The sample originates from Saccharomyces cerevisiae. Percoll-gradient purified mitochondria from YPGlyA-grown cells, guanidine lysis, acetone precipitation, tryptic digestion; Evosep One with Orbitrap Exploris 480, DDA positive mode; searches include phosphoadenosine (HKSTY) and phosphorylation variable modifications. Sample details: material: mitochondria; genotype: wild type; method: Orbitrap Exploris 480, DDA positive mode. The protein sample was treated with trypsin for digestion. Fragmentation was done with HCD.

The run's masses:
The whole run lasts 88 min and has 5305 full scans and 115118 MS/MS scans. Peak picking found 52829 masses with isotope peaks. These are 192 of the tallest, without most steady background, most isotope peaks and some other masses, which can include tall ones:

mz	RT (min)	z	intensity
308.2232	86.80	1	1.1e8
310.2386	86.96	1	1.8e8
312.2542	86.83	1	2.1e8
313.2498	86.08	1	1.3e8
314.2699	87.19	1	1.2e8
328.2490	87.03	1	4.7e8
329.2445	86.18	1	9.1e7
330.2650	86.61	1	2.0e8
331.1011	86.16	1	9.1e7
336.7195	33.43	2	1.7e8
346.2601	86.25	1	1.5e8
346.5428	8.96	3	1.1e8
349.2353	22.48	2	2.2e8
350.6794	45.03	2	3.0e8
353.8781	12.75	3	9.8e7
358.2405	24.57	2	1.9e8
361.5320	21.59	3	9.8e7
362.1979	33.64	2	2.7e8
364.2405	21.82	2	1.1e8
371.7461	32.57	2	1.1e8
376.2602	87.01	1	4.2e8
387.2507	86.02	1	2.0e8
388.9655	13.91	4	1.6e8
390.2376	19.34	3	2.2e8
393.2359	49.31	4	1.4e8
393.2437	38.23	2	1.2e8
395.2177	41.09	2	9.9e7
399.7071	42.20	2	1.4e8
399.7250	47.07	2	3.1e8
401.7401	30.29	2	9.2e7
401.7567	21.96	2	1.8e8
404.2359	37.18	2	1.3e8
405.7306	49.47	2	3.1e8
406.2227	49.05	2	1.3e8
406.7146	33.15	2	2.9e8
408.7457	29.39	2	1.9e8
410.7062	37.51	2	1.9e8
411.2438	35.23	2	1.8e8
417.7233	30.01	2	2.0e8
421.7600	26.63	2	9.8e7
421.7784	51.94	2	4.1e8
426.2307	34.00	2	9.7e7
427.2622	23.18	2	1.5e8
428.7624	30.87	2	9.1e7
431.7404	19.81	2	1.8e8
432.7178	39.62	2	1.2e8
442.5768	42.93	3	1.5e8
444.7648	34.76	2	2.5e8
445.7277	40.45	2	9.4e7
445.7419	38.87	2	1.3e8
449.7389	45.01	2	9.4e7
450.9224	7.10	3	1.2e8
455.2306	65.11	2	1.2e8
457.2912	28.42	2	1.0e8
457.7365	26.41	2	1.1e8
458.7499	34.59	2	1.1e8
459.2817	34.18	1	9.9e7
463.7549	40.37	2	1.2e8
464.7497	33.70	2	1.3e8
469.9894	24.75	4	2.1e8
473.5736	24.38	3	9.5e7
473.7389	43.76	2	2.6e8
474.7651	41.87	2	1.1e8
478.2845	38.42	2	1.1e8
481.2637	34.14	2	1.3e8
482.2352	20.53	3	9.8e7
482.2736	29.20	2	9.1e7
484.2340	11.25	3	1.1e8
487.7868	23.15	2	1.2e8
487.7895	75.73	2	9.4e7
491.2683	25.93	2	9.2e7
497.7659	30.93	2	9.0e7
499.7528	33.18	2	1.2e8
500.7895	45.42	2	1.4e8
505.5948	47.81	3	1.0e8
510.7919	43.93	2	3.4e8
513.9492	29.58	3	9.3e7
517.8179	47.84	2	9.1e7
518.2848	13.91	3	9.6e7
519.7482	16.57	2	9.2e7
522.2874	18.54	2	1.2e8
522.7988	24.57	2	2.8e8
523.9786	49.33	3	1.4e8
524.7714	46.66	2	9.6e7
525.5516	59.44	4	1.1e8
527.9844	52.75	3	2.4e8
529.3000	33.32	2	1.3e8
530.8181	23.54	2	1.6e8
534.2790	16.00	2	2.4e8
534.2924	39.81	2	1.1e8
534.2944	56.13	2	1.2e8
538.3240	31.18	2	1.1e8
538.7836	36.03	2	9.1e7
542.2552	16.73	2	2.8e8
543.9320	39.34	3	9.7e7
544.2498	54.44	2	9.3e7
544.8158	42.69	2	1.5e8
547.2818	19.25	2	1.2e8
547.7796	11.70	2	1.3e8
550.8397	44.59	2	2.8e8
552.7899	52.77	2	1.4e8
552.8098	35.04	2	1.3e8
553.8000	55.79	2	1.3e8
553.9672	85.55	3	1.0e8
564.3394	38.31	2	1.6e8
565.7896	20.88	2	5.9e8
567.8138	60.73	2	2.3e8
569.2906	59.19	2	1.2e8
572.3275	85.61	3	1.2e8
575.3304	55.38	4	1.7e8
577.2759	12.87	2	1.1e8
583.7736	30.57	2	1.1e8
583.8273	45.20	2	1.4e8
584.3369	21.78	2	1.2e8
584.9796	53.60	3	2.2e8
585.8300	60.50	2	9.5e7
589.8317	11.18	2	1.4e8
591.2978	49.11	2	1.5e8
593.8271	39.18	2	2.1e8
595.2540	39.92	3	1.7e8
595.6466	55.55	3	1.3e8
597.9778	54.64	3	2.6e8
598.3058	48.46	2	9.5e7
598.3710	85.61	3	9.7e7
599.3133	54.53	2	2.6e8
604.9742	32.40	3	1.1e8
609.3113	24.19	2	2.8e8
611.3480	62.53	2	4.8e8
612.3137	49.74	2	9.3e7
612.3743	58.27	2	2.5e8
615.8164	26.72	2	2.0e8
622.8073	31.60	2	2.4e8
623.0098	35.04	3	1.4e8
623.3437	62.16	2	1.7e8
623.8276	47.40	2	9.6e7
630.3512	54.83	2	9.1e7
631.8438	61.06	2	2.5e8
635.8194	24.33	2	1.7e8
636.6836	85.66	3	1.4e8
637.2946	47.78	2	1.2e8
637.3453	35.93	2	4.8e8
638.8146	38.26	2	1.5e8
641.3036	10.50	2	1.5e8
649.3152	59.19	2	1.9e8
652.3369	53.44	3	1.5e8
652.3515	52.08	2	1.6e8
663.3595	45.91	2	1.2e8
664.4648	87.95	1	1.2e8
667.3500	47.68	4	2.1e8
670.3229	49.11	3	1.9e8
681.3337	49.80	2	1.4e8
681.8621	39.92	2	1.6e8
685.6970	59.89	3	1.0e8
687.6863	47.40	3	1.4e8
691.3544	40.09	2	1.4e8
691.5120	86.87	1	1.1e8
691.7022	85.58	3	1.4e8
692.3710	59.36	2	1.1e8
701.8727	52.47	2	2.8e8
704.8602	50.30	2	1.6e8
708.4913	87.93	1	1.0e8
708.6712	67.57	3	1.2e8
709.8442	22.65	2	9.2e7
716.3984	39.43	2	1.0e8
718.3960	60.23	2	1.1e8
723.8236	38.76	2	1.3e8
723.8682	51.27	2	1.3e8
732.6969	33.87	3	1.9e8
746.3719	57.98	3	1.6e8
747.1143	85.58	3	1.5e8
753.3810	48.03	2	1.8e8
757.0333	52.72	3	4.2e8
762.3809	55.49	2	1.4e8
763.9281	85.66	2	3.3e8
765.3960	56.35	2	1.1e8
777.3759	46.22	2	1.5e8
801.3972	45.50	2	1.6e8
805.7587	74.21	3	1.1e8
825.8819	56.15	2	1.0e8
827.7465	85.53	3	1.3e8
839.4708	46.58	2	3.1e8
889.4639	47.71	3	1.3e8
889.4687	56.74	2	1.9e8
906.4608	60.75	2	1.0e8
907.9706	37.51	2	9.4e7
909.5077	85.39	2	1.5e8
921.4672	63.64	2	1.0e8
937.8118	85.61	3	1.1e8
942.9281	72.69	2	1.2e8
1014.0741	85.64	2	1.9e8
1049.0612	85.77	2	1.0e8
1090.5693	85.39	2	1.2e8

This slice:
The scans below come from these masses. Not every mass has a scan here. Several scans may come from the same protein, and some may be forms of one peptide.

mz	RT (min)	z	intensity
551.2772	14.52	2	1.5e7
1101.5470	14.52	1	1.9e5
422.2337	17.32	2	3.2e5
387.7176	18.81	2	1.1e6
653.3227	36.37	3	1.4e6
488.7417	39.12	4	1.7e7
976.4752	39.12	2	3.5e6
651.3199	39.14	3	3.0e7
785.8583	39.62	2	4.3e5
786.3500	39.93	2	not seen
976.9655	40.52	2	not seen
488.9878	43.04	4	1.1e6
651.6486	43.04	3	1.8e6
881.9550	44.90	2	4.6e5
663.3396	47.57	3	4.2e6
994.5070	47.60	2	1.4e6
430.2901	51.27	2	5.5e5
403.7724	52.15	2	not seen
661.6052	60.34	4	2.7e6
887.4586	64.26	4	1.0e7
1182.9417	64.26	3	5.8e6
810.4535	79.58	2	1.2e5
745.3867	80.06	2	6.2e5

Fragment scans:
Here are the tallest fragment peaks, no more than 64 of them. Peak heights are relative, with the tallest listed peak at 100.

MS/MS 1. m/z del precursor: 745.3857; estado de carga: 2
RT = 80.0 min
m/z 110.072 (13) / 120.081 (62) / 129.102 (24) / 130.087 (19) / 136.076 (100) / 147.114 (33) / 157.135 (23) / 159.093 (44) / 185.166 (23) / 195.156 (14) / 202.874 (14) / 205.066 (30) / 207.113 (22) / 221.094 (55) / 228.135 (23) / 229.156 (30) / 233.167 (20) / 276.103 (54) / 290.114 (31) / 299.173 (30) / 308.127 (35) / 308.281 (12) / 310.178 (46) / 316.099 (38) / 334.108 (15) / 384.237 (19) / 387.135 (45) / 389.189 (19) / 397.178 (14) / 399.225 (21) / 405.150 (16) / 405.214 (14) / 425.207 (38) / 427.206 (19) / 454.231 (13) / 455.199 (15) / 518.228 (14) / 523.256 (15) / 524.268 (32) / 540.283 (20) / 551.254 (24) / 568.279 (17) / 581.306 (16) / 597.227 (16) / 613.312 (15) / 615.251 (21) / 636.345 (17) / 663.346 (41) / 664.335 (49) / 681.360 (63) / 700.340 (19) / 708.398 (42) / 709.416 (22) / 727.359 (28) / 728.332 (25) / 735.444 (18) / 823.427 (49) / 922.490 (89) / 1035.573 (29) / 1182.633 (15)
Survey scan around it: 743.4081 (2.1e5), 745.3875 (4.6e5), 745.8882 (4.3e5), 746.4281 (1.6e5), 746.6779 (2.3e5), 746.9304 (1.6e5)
Sequence: YGSFIVDALVDYK
Confidence: 99%
From: Acetyl-CoA carboxylase (ACC1, Q00955) (or a close relative)
Annotated peaks: Imm-F = 120.081; y1-H2O+ = 129.102; y1-NH3+ = 130.087; Imm-Y = 136.076; y1+ = 147.114; b2+ = 221.094; b3-H2O+ = 290.114; b3+ = 308.127; y2+ = 310.178; int IVDA = 399.225; int GSFI = 405.214; y3+ = 425.207; b4+ = 455.199; y4+ = 524.268; a5+ = 540.283; b5+ = 568.279; y6+ = 708.398; y7+ = 823.427; y8+ = 922.490; y9+ = 1035.573; y10+ = 1182.633

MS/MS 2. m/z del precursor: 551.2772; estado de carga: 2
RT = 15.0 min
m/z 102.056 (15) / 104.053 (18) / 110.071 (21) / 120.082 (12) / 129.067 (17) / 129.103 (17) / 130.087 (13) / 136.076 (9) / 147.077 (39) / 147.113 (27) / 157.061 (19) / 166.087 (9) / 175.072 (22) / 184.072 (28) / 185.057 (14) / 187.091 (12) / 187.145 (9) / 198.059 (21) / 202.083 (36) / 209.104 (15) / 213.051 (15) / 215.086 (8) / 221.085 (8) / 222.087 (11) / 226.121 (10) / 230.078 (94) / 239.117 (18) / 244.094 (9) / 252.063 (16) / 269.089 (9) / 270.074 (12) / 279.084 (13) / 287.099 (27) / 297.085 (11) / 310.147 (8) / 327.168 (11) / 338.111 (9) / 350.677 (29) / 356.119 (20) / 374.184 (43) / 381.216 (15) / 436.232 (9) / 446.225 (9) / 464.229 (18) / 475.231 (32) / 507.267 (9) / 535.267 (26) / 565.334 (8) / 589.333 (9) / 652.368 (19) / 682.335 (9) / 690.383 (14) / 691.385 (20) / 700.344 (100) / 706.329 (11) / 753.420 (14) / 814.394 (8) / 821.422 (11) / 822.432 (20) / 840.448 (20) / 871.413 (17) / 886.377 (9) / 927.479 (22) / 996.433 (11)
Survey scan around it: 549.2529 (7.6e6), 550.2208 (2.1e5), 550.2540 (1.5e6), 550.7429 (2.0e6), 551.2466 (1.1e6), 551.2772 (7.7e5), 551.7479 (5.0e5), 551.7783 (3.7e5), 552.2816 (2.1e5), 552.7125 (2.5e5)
Sequence: SSSSTSALAYK
Confidence: 99%
From: Acetolactate synthase small subunit, mitochondrial (ILV6, P25605)
Annotated peaks: y1-H2O+ = 129.103; y1-NH3+ = 130.087; Imm-Y = 136.076; a2+ = 147.077; y1+ = 147.113; b2-H2O+ = 157.061; b2+ = 175.072; b3-H2O+ = 244.094; y3+ = 381.216; y5+ = 565.334; y6+ = 652.368; y7+ = 753.420; y8-H2O+ = 822.432; y8+ = 840.448; y9+ = 927.479

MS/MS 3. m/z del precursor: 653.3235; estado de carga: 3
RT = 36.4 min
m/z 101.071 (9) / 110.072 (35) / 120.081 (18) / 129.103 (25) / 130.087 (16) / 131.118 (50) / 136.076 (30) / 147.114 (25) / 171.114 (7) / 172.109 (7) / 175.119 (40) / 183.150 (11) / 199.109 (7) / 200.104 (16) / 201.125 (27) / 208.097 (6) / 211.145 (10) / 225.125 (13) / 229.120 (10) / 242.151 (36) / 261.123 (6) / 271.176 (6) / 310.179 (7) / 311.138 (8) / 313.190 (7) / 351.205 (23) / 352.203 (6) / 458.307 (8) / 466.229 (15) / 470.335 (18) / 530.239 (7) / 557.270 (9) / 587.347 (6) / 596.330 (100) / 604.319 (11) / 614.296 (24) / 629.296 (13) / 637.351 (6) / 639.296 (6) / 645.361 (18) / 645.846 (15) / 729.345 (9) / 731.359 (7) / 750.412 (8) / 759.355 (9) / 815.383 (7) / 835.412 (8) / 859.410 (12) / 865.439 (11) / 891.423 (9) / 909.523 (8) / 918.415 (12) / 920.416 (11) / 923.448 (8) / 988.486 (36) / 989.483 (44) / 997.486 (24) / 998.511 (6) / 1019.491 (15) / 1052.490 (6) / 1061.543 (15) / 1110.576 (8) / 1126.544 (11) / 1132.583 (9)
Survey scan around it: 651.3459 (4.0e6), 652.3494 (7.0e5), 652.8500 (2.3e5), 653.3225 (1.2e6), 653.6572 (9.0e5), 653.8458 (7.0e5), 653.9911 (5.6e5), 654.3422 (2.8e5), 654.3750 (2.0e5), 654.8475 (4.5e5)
Sequence: LQAQGTYAHPYVYN[+0.9840]GFK
Confidence: 99%
From: Suppressor of aac2 lethality (SAL1, A6ZRZ7)
Annotated peaks: Imm-Q = 101.071; Imm-H = 110.072; Imm-F = 120.081; y1-H2O+ = 129.103; y1-NH3+ = 130.087; Imm-Y = 136.076; y1+ = 147.114; b2-NH3+ = 225.125; b2+ = 242.151; b3+ = 313.190; y3+ = 351.205; y4+ = 466.229; y5+ = 629.296; y13++ = 759.355; y7+ = 891.423; y8+ = 988.486; y8+ 13C = 989.483

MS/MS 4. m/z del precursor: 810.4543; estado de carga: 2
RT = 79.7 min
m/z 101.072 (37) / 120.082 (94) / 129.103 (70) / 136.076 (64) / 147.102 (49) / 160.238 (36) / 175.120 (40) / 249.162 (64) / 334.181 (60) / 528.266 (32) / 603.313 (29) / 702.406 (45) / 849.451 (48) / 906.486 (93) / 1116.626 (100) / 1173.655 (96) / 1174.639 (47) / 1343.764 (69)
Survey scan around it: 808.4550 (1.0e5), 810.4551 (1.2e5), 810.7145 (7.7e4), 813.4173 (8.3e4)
Sequence: YIGLGPLGFVNNSLR
Confidence: 99%
From: GTPase-activating protein GYP8 (GYP8, P43570)
Annotated peaks: Imm-F = 120.082; Imm-Y = 136.076; y1+ = 175.120; a2+ = 249.162; b3+ = 334.181; y5+ = 603.313; y6+ = 702.406; y7+ = 849.451; y8+ = 906.486; y10+ = 1116.626; y11+ = 1173.655; y13+ = 1343.764

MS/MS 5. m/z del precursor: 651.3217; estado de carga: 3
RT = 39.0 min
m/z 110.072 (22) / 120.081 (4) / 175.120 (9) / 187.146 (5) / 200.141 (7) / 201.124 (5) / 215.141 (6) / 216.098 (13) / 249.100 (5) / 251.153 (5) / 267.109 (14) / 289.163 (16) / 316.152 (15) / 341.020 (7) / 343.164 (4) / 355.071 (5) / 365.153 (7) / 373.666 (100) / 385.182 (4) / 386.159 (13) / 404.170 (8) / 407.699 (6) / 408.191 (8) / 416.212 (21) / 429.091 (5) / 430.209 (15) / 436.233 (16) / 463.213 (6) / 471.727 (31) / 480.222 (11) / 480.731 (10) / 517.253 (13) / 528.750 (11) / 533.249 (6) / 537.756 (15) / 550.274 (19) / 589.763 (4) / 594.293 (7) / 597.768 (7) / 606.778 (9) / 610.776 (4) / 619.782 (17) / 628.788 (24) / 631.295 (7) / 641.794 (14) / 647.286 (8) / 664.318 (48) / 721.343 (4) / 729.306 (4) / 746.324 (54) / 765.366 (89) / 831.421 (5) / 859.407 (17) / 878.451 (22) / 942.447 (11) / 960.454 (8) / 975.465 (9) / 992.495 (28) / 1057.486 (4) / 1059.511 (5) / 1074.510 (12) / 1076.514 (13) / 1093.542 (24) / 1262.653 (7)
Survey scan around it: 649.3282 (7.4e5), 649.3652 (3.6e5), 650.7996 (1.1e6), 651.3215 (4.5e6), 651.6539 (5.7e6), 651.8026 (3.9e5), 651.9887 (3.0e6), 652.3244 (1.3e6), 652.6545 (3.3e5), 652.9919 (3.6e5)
Sequence: HEHLNDITNLTNNFGGR
Confidence: 99%
From: Acetolactate synthase small subunit, mitochondrial (ILV6, P25605)
Annotated peaks: Imm-H = 110.072; Imm-F = 120.081; y1+ = 175.120; int IT-CO = 187.146; int IT = 215.141; int TN = 216.098; b2-H2O+ = 249.100; int HL = 251.153; b2+ = 267.109; y3+ = 289.163; b5++ = 316.152; int LND = 343.164; b6-NH3++ = 365.153; b6++ = 373.666; b3-H2O+ = 386.159; b3+ = 404.170; b7++ = 430.209; y4+ = 436.233; b8-H2O++ = 471.727; int HLND = 480.222; b8++ = 480.731; b4+ = 517.253; b9-H2O++ = 528.750; y5-NH3+ = 533.249; b9++ = 537.756; y5+ = 550.274; b10++ = 594.293; b5+ = 631.295; y6-NH3+ = 647.286; y6+ = 664.318; b6+ = 746.324; y7+ = 765.366; b7+ = 859.407; y8+ = 878.451; b8-H2O+ = 942.447; b8+ = 960.454; y9-NH3+ = 975.465; y9+ = 992.495; b9+ = 1074.510; y10-NH3+ = 1076.514; y10+ = 1093.542

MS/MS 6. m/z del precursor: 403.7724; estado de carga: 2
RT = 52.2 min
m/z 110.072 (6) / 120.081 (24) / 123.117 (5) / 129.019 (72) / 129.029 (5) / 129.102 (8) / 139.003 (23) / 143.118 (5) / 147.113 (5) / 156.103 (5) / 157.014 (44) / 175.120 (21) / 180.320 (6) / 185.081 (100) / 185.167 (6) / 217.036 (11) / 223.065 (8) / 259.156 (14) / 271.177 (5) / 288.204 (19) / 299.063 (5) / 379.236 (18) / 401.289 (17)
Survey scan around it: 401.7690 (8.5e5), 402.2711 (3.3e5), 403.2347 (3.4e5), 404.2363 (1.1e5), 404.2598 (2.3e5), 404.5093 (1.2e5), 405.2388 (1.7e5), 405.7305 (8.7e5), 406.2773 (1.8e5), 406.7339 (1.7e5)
Sequence: unassigned

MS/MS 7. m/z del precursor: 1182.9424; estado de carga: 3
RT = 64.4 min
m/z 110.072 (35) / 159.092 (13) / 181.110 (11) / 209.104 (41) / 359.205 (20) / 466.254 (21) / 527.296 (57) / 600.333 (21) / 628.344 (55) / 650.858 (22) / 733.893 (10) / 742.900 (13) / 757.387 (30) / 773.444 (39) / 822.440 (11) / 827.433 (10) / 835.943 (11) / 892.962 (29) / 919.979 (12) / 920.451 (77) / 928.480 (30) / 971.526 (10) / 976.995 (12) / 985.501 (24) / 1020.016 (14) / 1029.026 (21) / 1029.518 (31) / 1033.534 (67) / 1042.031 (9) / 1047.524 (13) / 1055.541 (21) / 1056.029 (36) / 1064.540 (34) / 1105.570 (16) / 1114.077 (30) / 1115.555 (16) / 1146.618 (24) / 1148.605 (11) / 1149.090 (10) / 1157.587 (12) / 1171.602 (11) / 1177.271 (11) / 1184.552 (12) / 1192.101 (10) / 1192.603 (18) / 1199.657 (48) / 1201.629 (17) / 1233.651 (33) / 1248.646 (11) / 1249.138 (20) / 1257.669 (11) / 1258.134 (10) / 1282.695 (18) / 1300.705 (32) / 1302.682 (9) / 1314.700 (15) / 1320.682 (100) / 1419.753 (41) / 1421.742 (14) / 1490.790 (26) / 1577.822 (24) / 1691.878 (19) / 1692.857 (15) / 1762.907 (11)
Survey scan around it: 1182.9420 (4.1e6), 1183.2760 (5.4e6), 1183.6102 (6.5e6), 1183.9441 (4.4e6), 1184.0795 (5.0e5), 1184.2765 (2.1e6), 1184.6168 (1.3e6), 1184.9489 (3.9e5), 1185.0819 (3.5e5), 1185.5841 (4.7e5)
Sequence: HATRPPLPTLDTPSWNANSAVSSIIYETPAPSR
Confidence: 99%
From: Acetolactate synthase small subunit, mitochondrial (ILV6, P25605)
Annotated peaks: Imm-H = 110.072; Imm-W = 159.092; a2+ = 181.110; b2+ = 209.104; y3+ = 359.205; b4+ = 466.254; y5+ = 527.296; b11++ = 600.333; y6+ = 628.344; b12++ = 650.858; b14-H2O++ = 733.893; b14++ = 742.900; y7+ = 757.387; b7+ = 773.444; b15-NH3++ = 827.433; b15++ = 835.943; b16++ = 892.962; y8+ = 920.451; b17++ = 928.480; b18-NH3++ = 976.995; b18++ = 985.501; b19-H2O++ = 1020.016; b19++ = 1029.026; b19++ 13C = 1029.518; y9+ = 1033.534; b20-NH3++ = 1056.029; b20++ = 1064.540; b21++ = 1114.077; y21-NH3++ = 1115.555; y10+ = 1146.618; b22++ = 1157.587; precursor-NH3+++ = 1177.271; b23-H2O++ = 1192.101; b23-H2O++ 13C = 1192.603; b11+ = 1199.657; y11+ = 1233.651; b24-H2O++ = 1248.646; b24-NH3++ = 1249.138; b12-H2O+ = 1282.695; b12+ = 1300.705; y12-H2O+ = 1302.682; y12+ = 1320.682; y13+ = 1419.753; y14+ = 1490.790; y15+ = 1577.822; y16+ = 1691.878; y17+ = 1762.907

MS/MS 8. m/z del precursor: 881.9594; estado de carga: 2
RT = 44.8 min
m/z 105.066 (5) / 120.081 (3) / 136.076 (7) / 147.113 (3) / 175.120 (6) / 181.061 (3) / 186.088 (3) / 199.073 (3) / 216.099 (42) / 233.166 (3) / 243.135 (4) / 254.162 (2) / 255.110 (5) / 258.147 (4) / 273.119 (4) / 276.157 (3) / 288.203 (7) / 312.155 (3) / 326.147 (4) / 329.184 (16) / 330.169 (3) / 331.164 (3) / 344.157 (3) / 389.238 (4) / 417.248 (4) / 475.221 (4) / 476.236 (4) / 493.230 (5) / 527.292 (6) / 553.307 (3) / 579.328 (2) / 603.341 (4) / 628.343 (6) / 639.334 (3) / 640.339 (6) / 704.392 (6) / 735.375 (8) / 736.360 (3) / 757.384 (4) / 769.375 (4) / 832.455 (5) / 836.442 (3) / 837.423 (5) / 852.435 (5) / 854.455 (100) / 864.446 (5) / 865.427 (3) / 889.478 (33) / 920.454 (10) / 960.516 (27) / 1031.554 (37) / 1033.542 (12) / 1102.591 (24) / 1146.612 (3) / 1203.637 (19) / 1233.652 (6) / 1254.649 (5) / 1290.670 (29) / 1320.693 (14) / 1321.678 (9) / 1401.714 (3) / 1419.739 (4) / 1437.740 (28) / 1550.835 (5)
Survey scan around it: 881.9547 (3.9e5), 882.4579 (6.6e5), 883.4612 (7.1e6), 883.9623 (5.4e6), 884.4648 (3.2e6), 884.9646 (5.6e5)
Relative to scan 7, this peptide measures about 1783.90 Da lighter. Recurring here: that scan's y6+, y7+, y8+, y9+, y10+, y11+, y12+ and y13+.
Sequence: ANSAVSSIIYETPAPSR
Confidence: 99%
From: Acetolactate synthase small subunit, mitochondrial (ILV6, P25605)
Annotated peaks: Imm-Y = 136.076; y1+ = 175.120; b2+ = 186.088; b3-H2O+ = 255.110; b3+ = 273.119; b4-H2O+ = 326.147; b4+ = 344.157; y5+ = 527.292; y6+ = 628.343; y7+ = 757.384; y16-H2O++ = 837.423; y8+ = 920.454; y9+ = 1033.542; y10+ = 1146.612; y11+ = 1233.652; y12+ = 1320.693; y13-H2O+ = 1401.714; y13+ = 1419.739

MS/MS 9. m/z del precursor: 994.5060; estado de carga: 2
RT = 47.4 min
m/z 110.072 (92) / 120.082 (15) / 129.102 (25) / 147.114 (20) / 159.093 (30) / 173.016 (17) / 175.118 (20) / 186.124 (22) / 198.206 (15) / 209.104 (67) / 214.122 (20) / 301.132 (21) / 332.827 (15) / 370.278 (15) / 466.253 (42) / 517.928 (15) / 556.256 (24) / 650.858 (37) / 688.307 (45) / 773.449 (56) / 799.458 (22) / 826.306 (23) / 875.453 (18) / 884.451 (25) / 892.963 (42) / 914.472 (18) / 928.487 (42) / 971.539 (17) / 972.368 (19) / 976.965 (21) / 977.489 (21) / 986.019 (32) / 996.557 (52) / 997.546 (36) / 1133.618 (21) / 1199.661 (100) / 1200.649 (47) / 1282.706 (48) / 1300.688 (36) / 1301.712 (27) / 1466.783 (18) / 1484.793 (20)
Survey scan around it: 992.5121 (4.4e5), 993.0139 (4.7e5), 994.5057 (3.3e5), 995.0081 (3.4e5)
Relative to scan 7, this peptide measures about 1558.81 Da lighter. Shared peaks include scan 7's b2+, b4+, b7+, b11+, b12++, b16++ and b17++.
Sequence: HATRPPLPTLDTPSWNAN
Confidence: 99%
From: Acetolactate synthase small subunit, mitochondrial (ILV6, P25605)
Annotated peaks: Imm-H = 110.072; Imm-W = 159.093; b2+ = 209.104; int WN = 301.132; b4+ = 466.253; int PSWNA = 556.256; b12++ = 650.858; y6+ = 688.307; b7+ = 773.449; b16-NH3++ = 884.451; b16++ = 892.963; b17++ = 928.487; b9+ = 971.539; b11+ = 1199.661; b12-H2O+ = 1282.706; b14-H2O+ = 1466.783; b14+ = 1484.793

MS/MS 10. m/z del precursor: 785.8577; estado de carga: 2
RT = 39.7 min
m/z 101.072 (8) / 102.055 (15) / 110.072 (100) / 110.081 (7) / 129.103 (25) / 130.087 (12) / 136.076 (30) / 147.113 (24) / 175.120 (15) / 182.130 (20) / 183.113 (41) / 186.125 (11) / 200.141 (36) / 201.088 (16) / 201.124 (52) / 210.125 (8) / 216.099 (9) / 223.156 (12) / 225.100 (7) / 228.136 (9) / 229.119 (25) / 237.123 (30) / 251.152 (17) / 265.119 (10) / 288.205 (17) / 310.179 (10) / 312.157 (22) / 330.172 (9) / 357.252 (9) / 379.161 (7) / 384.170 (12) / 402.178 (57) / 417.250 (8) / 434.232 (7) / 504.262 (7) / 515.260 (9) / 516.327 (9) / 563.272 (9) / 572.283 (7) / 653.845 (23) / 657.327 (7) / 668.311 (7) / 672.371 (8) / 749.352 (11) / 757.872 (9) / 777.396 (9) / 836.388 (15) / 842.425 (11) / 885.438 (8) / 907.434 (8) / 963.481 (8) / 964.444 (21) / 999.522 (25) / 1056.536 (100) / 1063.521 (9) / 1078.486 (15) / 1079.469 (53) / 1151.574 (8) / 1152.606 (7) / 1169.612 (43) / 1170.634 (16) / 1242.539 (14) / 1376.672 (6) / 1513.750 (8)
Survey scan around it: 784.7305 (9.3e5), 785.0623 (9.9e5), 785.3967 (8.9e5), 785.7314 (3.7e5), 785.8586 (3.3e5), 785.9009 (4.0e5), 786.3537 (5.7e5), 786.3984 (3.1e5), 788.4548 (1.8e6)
Sequence: DITYNGASWEEGTK
Confidence: 99%
From: Glycine--tRNA ligase 1, mitochondrial (GRS1, P38088)
Annotated peaks: Imm-E = 102.055; y1-H2O+ = 129.103; y1-NH3+ = 130.087; Imm-Y = 136.076; y1+ = 147.113; a2+ = 201.124; int GAS = 216.099; b2+ = 229.119; b3-H2O+ = 312.157; b3+ = 330.172; int TYN = 379.161; y4+ = 434.232; y5+ = 563.272; y6+ = 749.352; y7+ = 836.388; y8+ = 907.434; y9+ = 964.444; y10+ = 1078.486
Probable co-eluting peptide: TYHLGPQEIDEIR, charge 2, m/z 785.90; its peaks: y1+ = 175.120; b2+ = 265.119; y2+ = 288.205; b3+ = 402.178; y3+ = 417.250; b5+ = 572.283; y8+ = 999.522; y9+ = 1056.536

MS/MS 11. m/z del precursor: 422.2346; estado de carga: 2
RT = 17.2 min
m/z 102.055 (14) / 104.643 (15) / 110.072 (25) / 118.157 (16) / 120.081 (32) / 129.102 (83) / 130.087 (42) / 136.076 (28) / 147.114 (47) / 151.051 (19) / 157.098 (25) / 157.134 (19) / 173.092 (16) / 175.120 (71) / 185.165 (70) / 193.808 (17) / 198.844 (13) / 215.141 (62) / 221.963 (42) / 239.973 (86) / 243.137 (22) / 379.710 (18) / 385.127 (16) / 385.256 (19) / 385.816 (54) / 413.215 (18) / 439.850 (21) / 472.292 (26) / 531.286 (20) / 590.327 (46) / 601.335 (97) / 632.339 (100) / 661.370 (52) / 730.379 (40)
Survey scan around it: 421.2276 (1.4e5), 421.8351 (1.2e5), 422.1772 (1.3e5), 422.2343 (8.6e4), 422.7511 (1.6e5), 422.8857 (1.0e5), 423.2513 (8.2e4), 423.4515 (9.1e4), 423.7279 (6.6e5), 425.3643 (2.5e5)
Sequence: LEESPLR
Confidence: 99%
From: Acetyl-CoA carboxylase (ACC1, Q00955)
Annotated peaks: Imm-E = 102.055; y1+ = 175.120; a2+ = 215.141; b2+ = 243.137; y3+ = 385.256; y4+ = 472.292; y5+ = 601.335; y6+ = 730.379

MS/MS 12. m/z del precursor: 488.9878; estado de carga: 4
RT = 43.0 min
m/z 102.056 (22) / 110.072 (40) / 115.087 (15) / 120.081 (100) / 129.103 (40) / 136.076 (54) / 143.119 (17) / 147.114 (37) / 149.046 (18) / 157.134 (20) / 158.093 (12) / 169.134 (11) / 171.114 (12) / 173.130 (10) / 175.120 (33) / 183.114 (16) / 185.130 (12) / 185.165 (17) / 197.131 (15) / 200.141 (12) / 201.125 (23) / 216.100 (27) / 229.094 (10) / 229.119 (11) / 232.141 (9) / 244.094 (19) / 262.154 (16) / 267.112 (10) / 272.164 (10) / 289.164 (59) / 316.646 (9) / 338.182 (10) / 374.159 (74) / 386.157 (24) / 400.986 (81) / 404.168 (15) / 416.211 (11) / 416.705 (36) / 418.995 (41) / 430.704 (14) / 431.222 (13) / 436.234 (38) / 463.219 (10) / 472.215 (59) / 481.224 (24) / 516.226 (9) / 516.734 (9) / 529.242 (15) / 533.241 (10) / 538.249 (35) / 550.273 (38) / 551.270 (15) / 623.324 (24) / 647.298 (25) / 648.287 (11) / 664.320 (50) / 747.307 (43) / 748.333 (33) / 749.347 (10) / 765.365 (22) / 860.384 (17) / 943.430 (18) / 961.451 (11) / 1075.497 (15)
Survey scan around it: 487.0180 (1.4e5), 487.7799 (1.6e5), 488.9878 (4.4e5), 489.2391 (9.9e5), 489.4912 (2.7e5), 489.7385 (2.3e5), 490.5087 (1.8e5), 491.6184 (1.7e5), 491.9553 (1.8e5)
Compared with scan 5, the neutral mass is about 0.98 Da heavier. The peaks in common include scan 5's b2+, b3+, y1+, y3+, y4+, y5+, y6+ and y7+. Shifted by that mass, divided by the ion's charge: scan 5's b5++ to 316.646, b6+ to 747.307, b6++ to 374.159, b7+ to 860.384, b7++ to 430.704.
Sequence: HEHLN[+0.9840]DITNLTNNFGGR
Confidence: 95%
From: Acetolactate synthase small subunit, mitochondrial (ILV6, P25605)
Annotated peaks: Imm-E = 102.056; Imm-H = 110.072; Imm-F = 120.081; y1-NH3+ = 158.093; y1+ = 175.120; int LN[+0.9840]-CO = 201.125; int TN = 216.100; int NN = 229.094; int LN[+0.9840] = 229.119; y2+ = 232.141; b2+ = 267.112; y3+ = 289.164; b5++ = 316.646; b6++ = 374.159; b3-H2O+ = 386.157; b3+ = 404.168; b7++ = 430.704; y8-NH3++ = 431.222; y4+ = 436.234; b8-H2O++ = 472.215; b8++ = 481.224; b9-H2O++ = 529.242; y5-NH3+ = 533.241; b9++ = 538.249; y5+ = 550.273; y6-NH3+ = 647.298; y6+ = 664.320; b6+ = 747.307; y7-NH3+ = 748.333; y7+ = 765.365; b7+ = 860.384; b8-H2O+ = 943.430; b8+ = 961.451; b9+ = 1075.497

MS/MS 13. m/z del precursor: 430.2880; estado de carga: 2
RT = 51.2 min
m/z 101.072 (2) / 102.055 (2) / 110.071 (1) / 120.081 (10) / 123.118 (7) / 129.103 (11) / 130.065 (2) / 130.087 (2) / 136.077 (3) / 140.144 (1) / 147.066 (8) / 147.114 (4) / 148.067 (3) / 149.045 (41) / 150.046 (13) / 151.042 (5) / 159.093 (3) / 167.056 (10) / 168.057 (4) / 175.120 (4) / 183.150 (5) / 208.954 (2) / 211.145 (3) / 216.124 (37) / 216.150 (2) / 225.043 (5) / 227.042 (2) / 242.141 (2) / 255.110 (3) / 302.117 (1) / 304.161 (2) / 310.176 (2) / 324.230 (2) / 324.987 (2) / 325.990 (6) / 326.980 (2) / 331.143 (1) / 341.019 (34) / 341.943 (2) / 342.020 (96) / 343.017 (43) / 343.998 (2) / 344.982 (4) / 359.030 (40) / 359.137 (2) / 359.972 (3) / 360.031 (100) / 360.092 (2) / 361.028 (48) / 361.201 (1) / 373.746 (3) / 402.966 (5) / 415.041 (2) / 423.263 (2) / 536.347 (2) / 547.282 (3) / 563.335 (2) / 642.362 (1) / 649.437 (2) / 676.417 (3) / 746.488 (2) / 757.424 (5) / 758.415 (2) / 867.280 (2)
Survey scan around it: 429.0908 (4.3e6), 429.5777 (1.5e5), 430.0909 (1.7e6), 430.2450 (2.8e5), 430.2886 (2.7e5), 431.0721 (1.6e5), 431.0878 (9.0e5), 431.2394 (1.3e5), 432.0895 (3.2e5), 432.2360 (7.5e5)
Sequence: LPLIIYK
Confidence: 90%
From: GTPase-activating protein GYP8 (GYP8, P43570)
Annotated peaks: y1-H2O+ = 129.103; y1-NH3+ = 130.087; Imm-Y = 136.077; y1+ = 147.114; a2+ = 183.150; b2+ = 211.145; y2+ = 310.176; b3+ = 324.230; y6++ = 373.746; y3+ = 423.263; y4+ = 536.347; y5+ = 649.437; y6+ = 746.488

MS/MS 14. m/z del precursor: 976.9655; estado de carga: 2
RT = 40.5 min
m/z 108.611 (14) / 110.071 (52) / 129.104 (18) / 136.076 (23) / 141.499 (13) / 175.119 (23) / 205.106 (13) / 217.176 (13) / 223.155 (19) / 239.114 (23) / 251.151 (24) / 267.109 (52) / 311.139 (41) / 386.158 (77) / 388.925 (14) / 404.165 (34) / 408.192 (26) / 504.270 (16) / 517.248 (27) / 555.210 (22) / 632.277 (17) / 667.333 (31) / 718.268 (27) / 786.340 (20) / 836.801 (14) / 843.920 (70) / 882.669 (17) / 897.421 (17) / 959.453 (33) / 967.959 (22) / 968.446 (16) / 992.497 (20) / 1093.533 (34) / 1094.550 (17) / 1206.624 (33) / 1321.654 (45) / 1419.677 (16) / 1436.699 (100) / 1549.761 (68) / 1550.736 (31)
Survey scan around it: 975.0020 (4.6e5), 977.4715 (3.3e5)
The same neutral mass as scan 12, at another charge, but 2 min earlier. Shared peaks include that scan's b2+, b3+ and y1+.
Sequence: HEHLN[+0.9840]DITNLTNNFGGR
Confidence: 99%
From: Acetolactate synthase small subunit, mitochondrial (ILV6, P25605)
Annotated peaks: Imm-H = 110.071; y1+ = 175.119; int HL-CO = 223.155; a2+ = 239.114; int HL = 251.151; b2+ = 267.109; b3-H2O+ = 386.158; b3+ = 404.165; b4+ = 517.248; b5+ = 632.277; y15++ = 843.920; precursor-H2O++ = 967.959; precursor-NH3++ = 968.446; y9+ = 992.497; y10+ = 1093.533; y11+ = 1206.624; y12+ = 1321.654; y13-NH3+ = 1419.677; y13+ = 1436.699; y14+ = 1549.761

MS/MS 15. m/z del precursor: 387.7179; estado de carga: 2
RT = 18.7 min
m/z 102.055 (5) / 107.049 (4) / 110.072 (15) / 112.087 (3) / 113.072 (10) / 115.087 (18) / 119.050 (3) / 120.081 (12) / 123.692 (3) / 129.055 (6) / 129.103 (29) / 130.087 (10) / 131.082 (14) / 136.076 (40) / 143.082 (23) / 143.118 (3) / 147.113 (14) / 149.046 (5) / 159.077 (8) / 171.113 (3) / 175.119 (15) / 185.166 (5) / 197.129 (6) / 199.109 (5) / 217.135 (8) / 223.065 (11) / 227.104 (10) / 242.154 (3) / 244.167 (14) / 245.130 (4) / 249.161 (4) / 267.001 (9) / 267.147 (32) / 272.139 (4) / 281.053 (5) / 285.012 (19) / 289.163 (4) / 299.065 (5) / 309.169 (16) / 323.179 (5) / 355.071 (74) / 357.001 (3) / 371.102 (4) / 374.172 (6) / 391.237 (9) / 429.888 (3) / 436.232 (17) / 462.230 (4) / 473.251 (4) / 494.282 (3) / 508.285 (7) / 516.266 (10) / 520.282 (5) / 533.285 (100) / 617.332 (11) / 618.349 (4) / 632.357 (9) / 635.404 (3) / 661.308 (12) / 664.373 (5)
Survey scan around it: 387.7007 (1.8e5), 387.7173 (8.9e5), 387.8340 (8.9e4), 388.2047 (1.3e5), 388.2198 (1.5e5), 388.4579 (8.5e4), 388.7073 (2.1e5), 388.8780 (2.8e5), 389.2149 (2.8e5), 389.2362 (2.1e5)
Sequence: AAVPFNR
Confidence: 98%
From: Glycine--tRNA ligase 1, mitochondrial (GRS1, P38088)
Annotated peaks: Imm-R-NH3 = 112.087; a2+ = 115.087; Imm-F = 120.081; b2+ = 143.082; y1+ = 175.119; b3+ = 242.154; y4++ = 267.147; y2-NH3+ = 272.139; y2+ = 289.163; y3+ = 436.232; y4+ = 533.285; y5+ = 632.357

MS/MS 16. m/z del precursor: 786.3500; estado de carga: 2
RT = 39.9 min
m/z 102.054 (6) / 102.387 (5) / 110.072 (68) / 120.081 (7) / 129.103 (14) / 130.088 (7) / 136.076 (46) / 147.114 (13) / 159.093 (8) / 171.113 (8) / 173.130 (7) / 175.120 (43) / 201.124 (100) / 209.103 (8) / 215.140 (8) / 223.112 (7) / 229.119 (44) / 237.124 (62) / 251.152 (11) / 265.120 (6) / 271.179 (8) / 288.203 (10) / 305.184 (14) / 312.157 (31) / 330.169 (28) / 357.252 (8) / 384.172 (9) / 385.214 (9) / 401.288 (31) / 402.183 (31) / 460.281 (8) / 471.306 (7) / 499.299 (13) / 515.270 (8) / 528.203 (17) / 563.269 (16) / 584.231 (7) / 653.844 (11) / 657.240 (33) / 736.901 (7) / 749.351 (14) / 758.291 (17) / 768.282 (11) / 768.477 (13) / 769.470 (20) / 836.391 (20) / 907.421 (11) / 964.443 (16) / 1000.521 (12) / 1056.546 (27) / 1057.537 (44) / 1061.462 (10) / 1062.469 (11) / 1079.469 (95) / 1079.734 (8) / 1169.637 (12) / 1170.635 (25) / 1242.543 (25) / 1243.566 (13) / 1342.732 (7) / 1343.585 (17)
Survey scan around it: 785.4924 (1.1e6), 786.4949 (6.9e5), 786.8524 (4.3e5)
Compared with scan 10, this peptide measures about 0.98 Da heavier. Recurring here: scan 10's b2+, b3+, y1+, y5+, y6+, y7+, y8+ and y9+. Moved by the same mass: scan 10's y10+ to 1079.469.
Sequence: DITYN[+0.9840]GASWEEGTK
Confidence: 99%
From: Glycine--tRNA ligase 1, mitochondrial (GRS1, P38088)
Annotated peaks: Imm-E = 102.054; y1-H2O+ = 129.103; y1-NH3+ = 130.088; Imm-Y = 136.076; y1+ = 147.114; Imm-W = 159.093; a2+ = 201.124; int IT = 215.140; b2+ = 229.119; int TY-CO = 237.124; int TY = 265.120; y3+ = 305.184; b3-H2O+ = 312.157; b3+ = 330.169; int GASW = 402.183; y5+ = 563.269; y6+ = 749.351; y7+ = 836.391; y8+ = 907.421; y9+ = 964.443; y10-H2O+ = 1061.462; y10-H2O+ 13C = 1062.469; y10+ = 1079.469; y11+ = 1242.543; y12+ = 1343.585

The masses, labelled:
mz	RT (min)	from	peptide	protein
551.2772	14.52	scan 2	SSSSTSALAYK	ILV6
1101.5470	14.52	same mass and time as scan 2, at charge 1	SSSSTSALAYK	ILV6
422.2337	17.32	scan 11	LEESPLR	ACC1
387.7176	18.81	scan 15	AAVPFNR	GRS1
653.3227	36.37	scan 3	LQAQGTYAHPYVYN[+0.9840]GFK	SAL1
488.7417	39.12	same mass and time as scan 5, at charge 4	HEHLNDITNLTNNFGGR	ILV6
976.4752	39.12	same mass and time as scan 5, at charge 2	HEHLNDITNLTNNFGGR	ILV6
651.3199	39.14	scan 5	HEHLNDITNLTNNFGGR	ILV6
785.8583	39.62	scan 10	DITYNGASWEEGTK	GRS1
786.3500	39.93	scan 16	DITYN[+0.9840]GASWEEGTK	GRS1
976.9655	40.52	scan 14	HEHLN[+0.9840]DITNLTNNFGGR	ILV6
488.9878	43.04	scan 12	HEHLN[+0.9840]DITNLTNNFGGR	ILV6
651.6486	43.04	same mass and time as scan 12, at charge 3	HEHLN[+0.9840]DITNLTNNFGGR	ILV6
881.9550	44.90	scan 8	ANSAVSSIIYETPAPSR	ILV6
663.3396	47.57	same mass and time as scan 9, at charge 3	HATRPPLPTLDTPSWNAN	ILV6
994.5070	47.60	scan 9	HATRPPLPTLDTPSWNAN	ILV6
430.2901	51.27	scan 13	LPLIIYK	GYP8
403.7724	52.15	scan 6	unknown	-
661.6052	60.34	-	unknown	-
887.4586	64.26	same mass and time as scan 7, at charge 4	HATRPPLPTLDTPSWNANSAVSSIIYETPAPSR	ILV6
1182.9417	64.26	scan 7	HATRPPLPTLDTPSWNANSAVSSIIYETPAPSR	ILV6
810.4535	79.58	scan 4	YIGLGPLGFVNNSLR	GYP8
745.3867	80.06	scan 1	YGSFIVDALVDYK	ACC1 (or a close relative)

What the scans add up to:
- Scans 1 and 11: 2 peptides of Acetyl-CoA carboxylase (ACC1, Q00955). These scans cover residues 41-47 and 1970-1982 of its 2233 residues. 1 of the peptides could also come from a close relative.
- Scans 2, 5, 7, 8, 9, 12 and 14: 5 peptides of Acetolactate synthase small subunit, mitochondrial (ILV6, P25605). These scans cover residues 25-35, 40-72 and 219-235 of its 309 residues.
- Scans 4 and 13: 2 peptides of GTPase-activating protein GYP8 (GYP8, P43570). These scans cover residues 61-75 and 285-291 of its 497 residues.
- Scans 10, 15 and 16: 2 peptides of Glycine--tRNA ligase 1, mitochondrial (GRS1, P38088). These scans cover residues 34-40 and 661-674 of its 690 residues.